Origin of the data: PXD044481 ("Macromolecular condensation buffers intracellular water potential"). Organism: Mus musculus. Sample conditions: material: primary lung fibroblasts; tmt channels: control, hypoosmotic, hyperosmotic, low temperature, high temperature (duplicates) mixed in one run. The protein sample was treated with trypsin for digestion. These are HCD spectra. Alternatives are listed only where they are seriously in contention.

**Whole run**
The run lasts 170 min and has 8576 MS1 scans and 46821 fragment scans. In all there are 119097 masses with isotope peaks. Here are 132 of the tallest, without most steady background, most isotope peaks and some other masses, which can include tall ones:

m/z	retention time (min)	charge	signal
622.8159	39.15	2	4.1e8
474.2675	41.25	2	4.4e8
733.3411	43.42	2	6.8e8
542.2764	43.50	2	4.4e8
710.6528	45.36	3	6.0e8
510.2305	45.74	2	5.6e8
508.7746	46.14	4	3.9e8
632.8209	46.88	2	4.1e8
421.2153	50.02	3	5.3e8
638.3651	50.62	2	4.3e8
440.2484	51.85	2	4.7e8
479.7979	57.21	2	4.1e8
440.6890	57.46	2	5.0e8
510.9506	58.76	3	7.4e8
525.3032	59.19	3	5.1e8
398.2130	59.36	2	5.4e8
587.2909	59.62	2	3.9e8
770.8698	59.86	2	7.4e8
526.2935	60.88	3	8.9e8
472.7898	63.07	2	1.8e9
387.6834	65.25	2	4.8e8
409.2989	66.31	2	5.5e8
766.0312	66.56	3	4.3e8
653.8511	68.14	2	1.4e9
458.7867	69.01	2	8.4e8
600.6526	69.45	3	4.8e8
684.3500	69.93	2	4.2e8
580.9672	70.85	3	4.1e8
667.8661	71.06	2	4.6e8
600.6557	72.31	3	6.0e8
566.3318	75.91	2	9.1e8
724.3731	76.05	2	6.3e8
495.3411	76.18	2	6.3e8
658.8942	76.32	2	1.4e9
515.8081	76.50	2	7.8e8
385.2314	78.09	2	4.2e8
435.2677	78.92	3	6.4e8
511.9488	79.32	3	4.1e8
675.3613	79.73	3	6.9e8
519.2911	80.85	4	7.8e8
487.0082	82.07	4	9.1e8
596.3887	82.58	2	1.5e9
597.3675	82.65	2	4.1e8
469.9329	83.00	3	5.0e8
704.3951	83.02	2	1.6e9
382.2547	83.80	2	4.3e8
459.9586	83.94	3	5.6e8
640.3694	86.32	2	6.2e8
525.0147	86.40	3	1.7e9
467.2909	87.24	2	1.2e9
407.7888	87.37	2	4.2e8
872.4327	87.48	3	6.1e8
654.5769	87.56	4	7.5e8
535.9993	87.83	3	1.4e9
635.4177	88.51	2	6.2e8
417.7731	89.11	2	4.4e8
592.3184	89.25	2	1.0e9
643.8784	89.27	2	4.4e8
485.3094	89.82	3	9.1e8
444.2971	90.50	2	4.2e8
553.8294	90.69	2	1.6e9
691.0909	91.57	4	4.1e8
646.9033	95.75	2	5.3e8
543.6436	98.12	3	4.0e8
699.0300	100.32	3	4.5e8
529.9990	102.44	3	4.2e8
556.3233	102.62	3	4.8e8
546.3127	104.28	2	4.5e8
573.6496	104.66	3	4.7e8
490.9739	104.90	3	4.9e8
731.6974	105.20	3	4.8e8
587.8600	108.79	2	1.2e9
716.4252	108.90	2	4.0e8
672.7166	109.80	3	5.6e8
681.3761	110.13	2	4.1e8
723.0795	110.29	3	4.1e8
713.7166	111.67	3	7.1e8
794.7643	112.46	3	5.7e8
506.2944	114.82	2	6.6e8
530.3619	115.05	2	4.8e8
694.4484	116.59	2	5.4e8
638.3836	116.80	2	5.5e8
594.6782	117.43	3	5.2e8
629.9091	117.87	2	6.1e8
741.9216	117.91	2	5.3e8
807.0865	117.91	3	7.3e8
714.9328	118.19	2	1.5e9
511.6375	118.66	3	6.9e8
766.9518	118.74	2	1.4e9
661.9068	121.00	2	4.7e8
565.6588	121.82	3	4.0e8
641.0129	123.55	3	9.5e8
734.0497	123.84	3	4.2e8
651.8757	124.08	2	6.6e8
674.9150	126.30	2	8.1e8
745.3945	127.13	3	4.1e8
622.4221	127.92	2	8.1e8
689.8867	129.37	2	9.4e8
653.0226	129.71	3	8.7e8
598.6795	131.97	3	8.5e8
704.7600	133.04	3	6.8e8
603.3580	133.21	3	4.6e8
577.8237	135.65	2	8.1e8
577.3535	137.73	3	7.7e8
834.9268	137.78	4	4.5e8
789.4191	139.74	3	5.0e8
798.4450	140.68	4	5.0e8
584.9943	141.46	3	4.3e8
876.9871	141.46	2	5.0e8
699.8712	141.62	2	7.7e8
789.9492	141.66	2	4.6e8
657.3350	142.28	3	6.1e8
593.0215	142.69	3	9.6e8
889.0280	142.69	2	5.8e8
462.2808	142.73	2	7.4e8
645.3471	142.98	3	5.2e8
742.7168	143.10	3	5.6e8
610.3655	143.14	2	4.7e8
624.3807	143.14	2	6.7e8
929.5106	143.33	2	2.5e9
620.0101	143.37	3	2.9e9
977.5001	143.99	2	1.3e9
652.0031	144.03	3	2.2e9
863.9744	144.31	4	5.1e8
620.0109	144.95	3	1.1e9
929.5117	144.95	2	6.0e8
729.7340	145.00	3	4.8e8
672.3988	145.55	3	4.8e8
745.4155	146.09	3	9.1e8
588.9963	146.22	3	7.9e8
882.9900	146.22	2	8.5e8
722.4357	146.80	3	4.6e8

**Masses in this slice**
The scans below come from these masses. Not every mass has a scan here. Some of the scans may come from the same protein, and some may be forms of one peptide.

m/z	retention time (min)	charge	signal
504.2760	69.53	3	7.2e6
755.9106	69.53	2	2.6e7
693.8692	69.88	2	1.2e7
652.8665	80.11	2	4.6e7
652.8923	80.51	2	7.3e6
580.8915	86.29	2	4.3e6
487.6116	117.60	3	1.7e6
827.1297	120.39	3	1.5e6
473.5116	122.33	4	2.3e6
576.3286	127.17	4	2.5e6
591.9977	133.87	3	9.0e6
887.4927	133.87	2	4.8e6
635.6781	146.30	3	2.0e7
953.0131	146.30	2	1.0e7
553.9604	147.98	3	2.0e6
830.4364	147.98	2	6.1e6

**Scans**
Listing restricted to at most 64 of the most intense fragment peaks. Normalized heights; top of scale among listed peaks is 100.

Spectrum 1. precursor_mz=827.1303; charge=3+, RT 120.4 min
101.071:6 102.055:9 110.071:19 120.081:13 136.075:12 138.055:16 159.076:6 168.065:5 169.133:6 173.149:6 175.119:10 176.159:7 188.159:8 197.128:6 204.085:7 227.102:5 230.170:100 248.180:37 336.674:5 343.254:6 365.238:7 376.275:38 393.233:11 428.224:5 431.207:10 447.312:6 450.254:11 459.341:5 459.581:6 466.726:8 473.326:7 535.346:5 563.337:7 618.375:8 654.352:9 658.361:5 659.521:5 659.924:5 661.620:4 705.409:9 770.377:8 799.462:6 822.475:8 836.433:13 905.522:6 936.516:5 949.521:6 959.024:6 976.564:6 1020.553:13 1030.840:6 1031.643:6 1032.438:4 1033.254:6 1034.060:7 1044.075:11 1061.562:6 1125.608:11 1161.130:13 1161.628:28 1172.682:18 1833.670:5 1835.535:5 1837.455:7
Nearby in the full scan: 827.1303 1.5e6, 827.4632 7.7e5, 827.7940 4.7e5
Peak identities: y_1 = 376.28, y_4 = 618.38, y_5 = 705.41, y_7 = 905.52, y_8 = 976.56, y_10 = 1172.68, y_14++ = 822.48, y_17++ = 959.02, y_19++ = 1044.08, b_1 = 393.23, b_2 = 450.25, b_3 = 563.34, b_6 = 836.43, b_7 = 949.52, b_8 = 1020.55, b_10++ = 654.35, a_1 = 365.24, a_3 = 535.35, immonium Q = 101.07, immonium E = 102.06, immonium Y = 136.08, tag ion = 230.17
Assignment: (tmt)-YGISGELAMRPVASLSGGQK(tmt)
Match probability: 99%

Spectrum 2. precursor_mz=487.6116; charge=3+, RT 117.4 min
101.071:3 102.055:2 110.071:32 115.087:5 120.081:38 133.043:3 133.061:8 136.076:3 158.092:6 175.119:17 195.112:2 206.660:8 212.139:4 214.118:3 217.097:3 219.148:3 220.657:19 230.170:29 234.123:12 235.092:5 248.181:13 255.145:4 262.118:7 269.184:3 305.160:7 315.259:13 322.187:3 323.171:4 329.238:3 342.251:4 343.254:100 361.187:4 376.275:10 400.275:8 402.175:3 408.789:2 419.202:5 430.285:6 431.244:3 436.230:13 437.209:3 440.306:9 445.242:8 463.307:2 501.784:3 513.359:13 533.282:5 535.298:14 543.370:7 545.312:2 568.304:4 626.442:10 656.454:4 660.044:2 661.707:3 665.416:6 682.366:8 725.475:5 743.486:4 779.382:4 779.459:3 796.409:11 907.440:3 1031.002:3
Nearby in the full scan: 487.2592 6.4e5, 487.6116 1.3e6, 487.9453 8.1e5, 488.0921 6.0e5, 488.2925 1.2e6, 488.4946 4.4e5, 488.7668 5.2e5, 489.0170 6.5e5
Peak identities: y_1 = 175.12, y_2 = 322.19, y_3 = 436.23, y_4 = 535.30, y_5 = 682.37, y_6 = 796.41, b_1 = 343.25, b_2 = 440.31, b_4 = 665.42, b_5 = 779.46, y_1-NH3 = 158.09, y_2-NH3 = 305.16, y_3-NH3 = 419.20, y_6-NH3 = 779.38, y_7-NH3 = 907.44, a_1 = 315.26, int. PP = 195.11, int. VN = 214.12, int. NF-CO = 234.12, int. NF = 262.12, int. PPQ = 323.17, int. NFV = 361.19, immonium Q = 101.07, immonium F = 120.08, tag ion = 230.17
Assignment: (tmt)-LPPQNFVNFR
Match probability: 99%

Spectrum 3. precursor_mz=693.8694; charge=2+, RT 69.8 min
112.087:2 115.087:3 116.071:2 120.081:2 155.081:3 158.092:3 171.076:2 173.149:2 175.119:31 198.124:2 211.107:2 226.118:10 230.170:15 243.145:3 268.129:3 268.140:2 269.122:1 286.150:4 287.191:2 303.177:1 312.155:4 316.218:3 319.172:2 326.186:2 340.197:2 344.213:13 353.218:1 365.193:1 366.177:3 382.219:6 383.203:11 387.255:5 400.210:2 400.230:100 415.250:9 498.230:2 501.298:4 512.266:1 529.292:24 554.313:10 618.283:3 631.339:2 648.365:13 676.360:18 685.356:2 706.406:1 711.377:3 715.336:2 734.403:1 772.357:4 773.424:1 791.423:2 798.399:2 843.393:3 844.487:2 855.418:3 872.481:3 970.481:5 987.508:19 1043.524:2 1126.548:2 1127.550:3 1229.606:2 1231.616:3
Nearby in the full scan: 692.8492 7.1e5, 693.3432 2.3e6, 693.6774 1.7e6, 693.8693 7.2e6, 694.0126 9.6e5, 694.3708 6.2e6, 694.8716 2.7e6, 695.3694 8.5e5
Peak identities: y_1 = 175.12, y_2 = 303.18, y_3 = 400.23, y_6 = 711.38, y_9 = 1043.52, b_1 = 344.21, b_2 = 415.25, b_3 = 529.29, b_4 = 676.36, b_6 = 872.48, b_7 = 987.51, y_1-NH3 = 158.09, y_2-NH3 = 286.15, y_3-H2O = 382.22, y_3-NH3 = 383.20, y_4-NH3 = 498.23, b_3-NH3 = 512.27, b_7-NH3 = 970.48, a_1 = 316.22, a_2 = 387.26, a_3 = 501.30, a_4 = 648.37, a_6 = 844.49, precursor-NH3++ = 685.36, int. PQ-CO = 198.12, int. PQ = 226.12, int. PVD = 312.16, immonium R-NH3 = 112.09, immonium F = 120.08, tag ion = 230.17
Assignment: (tmt)-NANFPVDPQR
Match probability: 99%

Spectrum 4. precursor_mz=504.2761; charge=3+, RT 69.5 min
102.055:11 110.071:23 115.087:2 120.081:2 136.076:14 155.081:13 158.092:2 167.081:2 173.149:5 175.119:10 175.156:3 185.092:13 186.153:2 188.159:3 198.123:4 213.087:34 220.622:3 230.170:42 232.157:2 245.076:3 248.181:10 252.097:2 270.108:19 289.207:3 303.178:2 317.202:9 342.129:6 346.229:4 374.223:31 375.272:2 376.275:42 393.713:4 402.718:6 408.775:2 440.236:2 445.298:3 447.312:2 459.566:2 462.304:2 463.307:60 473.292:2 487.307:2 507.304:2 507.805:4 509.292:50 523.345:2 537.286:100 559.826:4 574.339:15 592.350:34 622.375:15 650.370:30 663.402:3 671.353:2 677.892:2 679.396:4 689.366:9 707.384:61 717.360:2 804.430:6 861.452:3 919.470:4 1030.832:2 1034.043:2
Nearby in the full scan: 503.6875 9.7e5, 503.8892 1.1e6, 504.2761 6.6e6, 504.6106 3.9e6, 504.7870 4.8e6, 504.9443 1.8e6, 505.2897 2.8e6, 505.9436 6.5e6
Peak identities: y_1 = 376.28, y_2 = 463.31, y_2++ = 232.16, y_3 = 592.35, y_5++ = 402.72, y_6 = 861.45, b_1 = 317.20, b_2 = 374.22, b_3 = 537.29, b_4 = 650.37, b_7 = 919.47, y_2-H2O = 445.30, y_3-H2O = 574.34, y_4-H2O = 689.37, y_5-H2O++ = 393.71, a_1 = 289.21, a_2 = 346.23, a_3 = 509.29, a_4 = 622.38, int. GP = 155.08, int. PD-CO = 185.09, int. PD = 213.09, int. DE = 245.08, int. GPD = 270.11, int. PDE = 342.13, immonium E = 102.06, immonium Y = 136.08, tag ion = 230.17
Assignment: (tmt)-SGYLGPDESK(tmt)
Match probability: 99%

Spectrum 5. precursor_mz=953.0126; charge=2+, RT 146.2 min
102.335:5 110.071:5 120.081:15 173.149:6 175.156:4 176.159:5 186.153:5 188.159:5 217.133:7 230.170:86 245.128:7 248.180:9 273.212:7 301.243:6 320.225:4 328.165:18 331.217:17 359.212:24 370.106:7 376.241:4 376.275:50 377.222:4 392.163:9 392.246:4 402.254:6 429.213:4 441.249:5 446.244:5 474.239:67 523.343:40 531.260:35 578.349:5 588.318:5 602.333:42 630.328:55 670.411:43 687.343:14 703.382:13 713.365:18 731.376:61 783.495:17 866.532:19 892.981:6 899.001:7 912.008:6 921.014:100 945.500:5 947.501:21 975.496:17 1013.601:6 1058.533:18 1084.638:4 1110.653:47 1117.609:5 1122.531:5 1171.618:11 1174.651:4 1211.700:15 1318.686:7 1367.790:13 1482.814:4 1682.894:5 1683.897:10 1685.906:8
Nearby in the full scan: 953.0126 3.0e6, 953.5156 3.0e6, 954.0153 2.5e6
Peak identities: y_1 = 376.28, y_2 = 523.34, y_3 = 670.41, y_4 = 783.50, y_7 = 1174.65, b_1 = 359.21, b_2 = 474.24, b_3 = 531.26, b_4 = 630.33, b_5 = 731.38, b_7 = 975.50, b_8 = 1122.53, y_5-CH4SO = 866.53, y_6-CH4SO = 1013.60, y_7-CH4SO = 1110.65, y_8-CH4SO = 1211.70, y_10-CH4SO = 1367.79, y_11-CH4SO = 1482.81, b_5-H2O = 713.37, b_8-CH4SO = 1058.53, b_9-CH4SO = 1171.62, b_10-CH4SO = 1318.69, a_1 = 331.22, a_2 = 446.24, a_4 = 602.33, a_5 = 703.38, a_7 = 947.50, precursor-CH4SO++ = 921.01, int. PF-CO = 217.13, int. PF = 245.13, int. PFM(ox) = 392.16, immonium F = 120.08, tag ion = 230.17
Assignment: (tmt)-EDGVTPFM(ox)IFFK(tmt)
Match probability: 99%

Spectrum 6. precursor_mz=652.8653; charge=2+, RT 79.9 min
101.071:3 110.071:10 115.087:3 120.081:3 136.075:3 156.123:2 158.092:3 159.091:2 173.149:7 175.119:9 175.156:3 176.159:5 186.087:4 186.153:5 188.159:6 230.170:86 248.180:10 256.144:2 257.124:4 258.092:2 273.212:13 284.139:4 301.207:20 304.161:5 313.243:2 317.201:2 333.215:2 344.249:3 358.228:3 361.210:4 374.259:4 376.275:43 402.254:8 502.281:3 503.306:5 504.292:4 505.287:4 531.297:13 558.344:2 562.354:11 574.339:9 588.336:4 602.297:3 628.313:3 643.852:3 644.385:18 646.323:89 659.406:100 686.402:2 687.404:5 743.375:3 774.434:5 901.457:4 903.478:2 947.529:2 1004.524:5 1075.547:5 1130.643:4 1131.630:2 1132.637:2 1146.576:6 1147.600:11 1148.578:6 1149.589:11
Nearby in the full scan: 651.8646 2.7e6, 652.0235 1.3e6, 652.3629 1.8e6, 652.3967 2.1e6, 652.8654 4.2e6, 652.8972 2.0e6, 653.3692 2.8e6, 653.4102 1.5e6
Peak identities: y_1 = 376.28, y_2 = 562.35, y_3 = 659.41, y_4 = 774.43, y_5 = 903.48, y_6 = 1004.52, b_1 = 301.21, b_2 = 402.25, b_3 = 531.30, b_4 = 646.32, b_5 = 743.38, b_4-H2O = 628.31, a_1 = 273.21, a_2 = 374.26, a_3 = 503.31, int. PW-CO = 256.14, int. PW = 284.14, immonium W = 159.09, tag ion = 230.17
Assignment: (tmt)-ATEDPWK(tmt)
Match probability: 99%

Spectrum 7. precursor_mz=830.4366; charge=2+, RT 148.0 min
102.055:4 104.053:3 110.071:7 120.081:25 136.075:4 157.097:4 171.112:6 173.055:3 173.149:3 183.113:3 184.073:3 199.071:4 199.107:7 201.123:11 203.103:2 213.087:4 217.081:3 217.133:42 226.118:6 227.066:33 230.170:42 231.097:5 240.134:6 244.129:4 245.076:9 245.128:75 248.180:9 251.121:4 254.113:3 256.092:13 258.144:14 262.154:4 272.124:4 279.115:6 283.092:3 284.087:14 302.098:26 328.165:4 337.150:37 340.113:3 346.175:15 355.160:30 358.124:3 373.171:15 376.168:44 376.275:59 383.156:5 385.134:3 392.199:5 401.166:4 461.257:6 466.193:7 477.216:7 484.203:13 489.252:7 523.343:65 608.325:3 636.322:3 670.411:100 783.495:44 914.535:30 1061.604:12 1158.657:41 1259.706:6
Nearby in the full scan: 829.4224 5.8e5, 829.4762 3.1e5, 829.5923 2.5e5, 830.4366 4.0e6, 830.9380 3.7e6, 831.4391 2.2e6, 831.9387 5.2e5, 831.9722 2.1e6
Compared with scan 5, this peptide measures about 245.15 Da lighter. Shared peaks include that scan's y_1, y_2, y_3 and y_4.
Peak identities: y_1 = 376.28, y_2 = 523.34, y_3 = 670.41, y_4 = 783.50, y_5 = 914.54, y_6 = 1061.60, y_7 = 1158.66, y_8 = 1259.71, b_2 = 245.08, b_3 = 302.10, b_4 = 401.17, b_2-H2O = 227.07, b_3-H2O = 284.09, b_4-H2O = 383.16, b_5-H2O = 484.20, a_1 = 102.06, a_2 = 217.08, a_4 = 373.17, int. GV = 157.10, int. TP-CO = 171.11, int. DG = 173.06, int. VT-H2O = 183.11, int. TP = 199.11, int. VT = 201.12, int. PF-CO = 217.13, int. GVT-H2O = 240.13, int. PF = 245.13, int. FM-CO = 251.12, int. GVT = 258.14, int. DGV = 272.12, int. FM = 279.12, int. TPF-H2O = 328.17, int. TPF = 346.18, int. PFM = 376.17, int. FMI = 392.20, int. TPFM = 477.22, int. PFMI = 489.25, int. PFMIF = 636.32, immonium M = 104.05, immonium F = 120.08, tag ion = 230.17
Assignment: EDGVTPFMIFFK(tmt)
Match probability: 99%

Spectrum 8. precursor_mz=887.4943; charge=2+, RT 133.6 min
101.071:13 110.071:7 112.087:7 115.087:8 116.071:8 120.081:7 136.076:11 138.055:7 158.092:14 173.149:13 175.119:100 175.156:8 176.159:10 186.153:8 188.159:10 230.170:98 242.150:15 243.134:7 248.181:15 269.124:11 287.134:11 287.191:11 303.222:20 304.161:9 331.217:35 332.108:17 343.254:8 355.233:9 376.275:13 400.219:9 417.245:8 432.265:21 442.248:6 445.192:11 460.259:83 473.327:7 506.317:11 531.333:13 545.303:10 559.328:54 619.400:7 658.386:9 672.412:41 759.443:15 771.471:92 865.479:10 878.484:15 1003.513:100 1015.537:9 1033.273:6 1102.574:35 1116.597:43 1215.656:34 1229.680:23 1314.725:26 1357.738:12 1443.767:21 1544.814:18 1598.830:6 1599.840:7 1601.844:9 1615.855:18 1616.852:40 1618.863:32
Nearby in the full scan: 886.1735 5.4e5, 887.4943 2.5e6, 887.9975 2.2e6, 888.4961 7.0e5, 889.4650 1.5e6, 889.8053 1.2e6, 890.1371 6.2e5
Peak identities: y_1 = 175.12, y_2 = 304.16, y_3 = 417.25, y_4 = 545.30, y_5 = 658.39, y_6 = 771.47, y_8 = 1015.54, y_9 = 1102.57, y_10 = 1215.66, y_11 = 1314.73, y_12 = 1443.77, b_1 = 331.22, b_2 = 460.26, b_3 = 559.33, b_4 = 672.41, b_5 = 759.44, b_7 = 1003.51, b_8 = 1116.60, b_9 = 1229.68, b_10 = 1357.74, y_1-NH3 = 158.09, y_2-NH3 = 287.13, y_3-NH3 = 400.22, b_2-H2O = 442.25, a_1 = 303.22, a_2 = 432.27, a_3 = 531.33, precursor-H2O++ = 878.48, int. LQ = 242.15, int. IE = 243.13, int. SED = 332.11, int. LLQ = 355.23, int. LSED = 445.19, immonium Q = 101.07, immonium R-NH3 = 112.09, tag ion = 230.17
Assignment: (tmt)-TEVLSEDLLQIER
Match probability: 99%

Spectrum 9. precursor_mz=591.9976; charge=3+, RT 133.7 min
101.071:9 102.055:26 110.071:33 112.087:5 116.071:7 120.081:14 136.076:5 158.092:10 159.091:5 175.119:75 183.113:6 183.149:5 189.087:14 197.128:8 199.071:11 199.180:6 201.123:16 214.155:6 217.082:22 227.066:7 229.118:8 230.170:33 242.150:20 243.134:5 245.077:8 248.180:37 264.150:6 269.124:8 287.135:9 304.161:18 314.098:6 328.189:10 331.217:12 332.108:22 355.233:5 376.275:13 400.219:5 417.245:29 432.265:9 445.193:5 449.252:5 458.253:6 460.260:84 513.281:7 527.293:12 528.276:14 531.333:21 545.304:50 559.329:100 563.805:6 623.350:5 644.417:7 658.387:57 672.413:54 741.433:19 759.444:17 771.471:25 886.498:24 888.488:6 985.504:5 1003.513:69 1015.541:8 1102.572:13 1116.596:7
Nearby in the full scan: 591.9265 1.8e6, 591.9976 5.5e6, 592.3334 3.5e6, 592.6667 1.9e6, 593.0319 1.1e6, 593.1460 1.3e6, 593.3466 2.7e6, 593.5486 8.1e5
Same neutral mass as scan 8, in a different charge state and at about the same time. Recurring here: that scan's y_1, y_2, y_3, y_4, y_5, y_6, y_8 and y_9.
Peak identities: y_1 = 175.12, y_2 = 304.16, y_3 = 417.25, y_4 = 545.30, y_5 = 658.39, y_6 = 771.47, y_7 = 886.50, y_8 = 1015.54, y_9 = 1102.57, b_1 = 331.22, b_2 = 460.26, b_3 = 559.33, b_4 = 672.41, b_5 = 759.44, b_6 = 888.49, b_7 = 1003.51, b_8 = 1116.60, y_1-NH3 = 158.09, y_2-NH3 = 287.14, y_3-NH3 = 400.22, y_4-H2O = 527.29, y_4-NH3 = 528.28, y_4-H2O++ = 264.15, b_5-H2O = 741.43, b_7-H2O = 985.50, a_2 = 432.27, a_3 = 531.33, a_4 = 644.42, int. LS-H2O = 183.11, int. SE-CO = 189.09, int. SE-H2O = 199.07, int. LS = 201.12, int. LQ-CO = 214.16, int. SE = 217.08, int. ED-H2O = 227.07, int. EV = 229.12, int. LQ = 242.15, int. IE = 243.13, int. ED = 245.08, int. SED-H2O = 314.10, int. SED = 332.11, int. LLQ = 355.23, int. LSED = 445.19, immonium Q = 101.07, immonium E = 102.06, immonium R-NH3 = 112.09, tag ion = 230.17
Assignment: (tmt)-TEVLSEDLLQIER
Match probability: 99%

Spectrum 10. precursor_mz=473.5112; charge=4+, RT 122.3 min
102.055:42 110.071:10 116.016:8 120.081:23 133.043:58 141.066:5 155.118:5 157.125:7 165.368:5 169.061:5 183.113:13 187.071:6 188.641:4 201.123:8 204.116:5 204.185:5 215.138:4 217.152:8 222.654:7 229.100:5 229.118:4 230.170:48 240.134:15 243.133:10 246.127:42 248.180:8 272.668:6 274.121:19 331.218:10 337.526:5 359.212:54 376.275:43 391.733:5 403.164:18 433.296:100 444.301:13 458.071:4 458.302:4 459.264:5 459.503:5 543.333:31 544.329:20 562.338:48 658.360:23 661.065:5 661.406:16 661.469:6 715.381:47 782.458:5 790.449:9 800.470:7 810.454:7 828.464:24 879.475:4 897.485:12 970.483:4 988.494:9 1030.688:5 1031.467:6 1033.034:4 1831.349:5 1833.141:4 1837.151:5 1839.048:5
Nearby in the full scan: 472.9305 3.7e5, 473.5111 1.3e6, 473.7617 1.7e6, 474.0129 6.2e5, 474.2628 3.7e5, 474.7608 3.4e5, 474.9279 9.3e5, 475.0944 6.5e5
Peak identities: y_1 = 376.28, y_1++ = 188.64, y_2 = 433.30, y_2++ = 217.15, y_3 = 562.34, y_4 = 661.41, y_5 = 790.45, b_1 = 359.21, b_3 = 543.33, b_4 = 658.36, b_5 = 715.38, b_6 = 828.46, b_7 = 988.49, y_3-H2O = 544.33, y_3-H2O++ = 272.67, b_6-H2O = 810.45, b_7-H2O = 970.48, a_1 = 331.22, a_2 = 444.30, a_6 = 800.47, int. AD = 187.07, int. EV-CO = 201.12, int. LE-CO = 215.14, int. EV = 229.12, int. LE = 243.13, int. LC(cam)-CO = 246.13, int. LC(cam) = 274.12, int. C(cam)LE = 403.16, immonium E = 102.06, immonium C(cam) = 133.04, tag ion = 230.17
Assignment: (tmt)-EIADGLC(cam)LEVEGK(tmt)
Match probability: 99%

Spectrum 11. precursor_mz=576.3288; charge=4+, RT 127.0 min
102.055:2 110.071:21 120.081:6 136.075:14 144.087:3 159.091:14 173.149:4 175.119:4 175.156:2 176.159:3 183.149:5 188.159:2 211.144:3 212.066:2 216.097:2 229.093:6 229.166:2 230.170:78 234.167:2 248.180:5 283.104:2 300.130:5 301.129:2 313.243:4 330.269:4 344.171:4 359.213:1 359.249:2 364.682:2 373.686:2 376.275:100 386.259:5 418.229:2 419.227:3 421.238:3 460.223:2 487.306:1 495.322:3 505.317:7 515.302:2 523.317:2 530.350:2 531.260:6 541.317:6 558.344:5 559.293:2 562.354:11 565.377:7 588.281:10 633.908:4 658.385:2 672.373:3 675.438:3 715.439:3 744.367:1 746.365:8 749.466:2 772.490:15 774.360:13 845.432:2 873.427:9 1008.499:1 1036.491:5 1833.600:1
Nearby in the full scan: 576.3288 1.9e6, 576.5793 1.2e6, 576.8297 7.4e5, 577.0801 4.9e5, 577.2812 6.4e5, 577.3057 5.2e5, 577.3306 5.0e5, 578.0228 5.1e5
Peak identities: y_1 = 376.28, y_2 = 562.35, y_3 = 675.44, y_4 = 772.49, y_5++ = 565.38, y_6++ = 633.91, y_7++ = 715.44, b_1 = 359.21, b_3 = 531.26, b_4 = 588.28, b_5 = 774.36, b_6 = 873.43, b_7 = 1036.49, y_1-NH3 = 359.25, a_5 = 746.37, a_6 = 845.43, a_7 = 1008.50, int. PL-CO = 183.15, int. PL = 211.14, int. YH = 301.13, int. HK(tmt) = 495.32, int. YHK(tmt) = 658.39, immonium E = 102.06, immonium H = 110.07, immonium Y = 136.08, immonium W = 159.09, tag ion = 230.17
Assignment: (tmt)-EGDGWVYHK(tmt)PLWK(tmt)
Match probability: 99%

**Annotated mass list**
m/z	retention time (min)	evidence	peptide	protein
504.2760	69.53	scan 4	(tmt)-SGYLGPDESK(tmt)	Esd
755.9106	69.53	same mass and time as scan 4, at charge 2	(tmt)-SGYLGPDESK(tmt)	Esd
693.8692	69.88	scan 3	(tmt)-NANFPVDPQR	Esd
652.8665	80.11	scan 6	(tmt)-ATEDPWK(tmt)	Esd
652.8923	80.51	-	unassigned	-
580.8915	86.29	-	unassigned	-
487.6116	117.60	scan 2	(tmt)-LPPQNFVNFR	Arhgap17
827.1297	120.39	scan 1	(tmt)-YGISGELAMRPVASLSGGQK(tmt)	Abcf3
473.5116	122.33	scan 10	(tmt)-EIADGLC(cam)LEVEGK(tmt)	Tpt1
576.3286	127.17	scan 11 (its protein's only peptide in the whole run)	(tmt)-EGDGWVYHK(tmt)PLWK(tmt)	Osbpl11 (rests on one peptide)
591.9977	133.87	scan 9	(tmt)-TEVLSEDLLQIER	Arhgap17
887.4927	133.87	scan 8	(tmt)-TEVLSEDLLQIER	Arhgap17
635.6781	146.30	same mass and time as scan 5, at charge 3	(tmt)-EDGVTPFM(ox)IFFK(tmt)	Tpt1
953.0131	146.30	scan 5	(tmt)-EDGVTPFM(ox)IFFK(tmt)	Tpt1
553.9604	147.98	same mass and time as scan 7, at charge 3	EDGVTPFMIFFK(tmt)	Tpt1
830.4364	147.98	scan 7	EDGVTPFMIFFK(tmt)	Tpt1

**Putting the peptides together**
- Scans 2, 8 and 9: 2 peptides of Rho GTPase-activating protein 17 (Arhgap17, Q3UIA2). These scans cover residues 22-34 and 367-376 of its 846 residues.
- Scans 3, 4 and 6: 3 peptides of S-formylglutathione hydrolase (Esd, Q9R0P3). These scans cover residues 109-115, 133-142 and 189-198 of its 282 residues.
- Scans 5, 7 and 10: 2 peptides of Translationally-controlled tumor protein (Tpt1, P63028). These scans cover residues 22-34 and 153-164 of its 172 residues.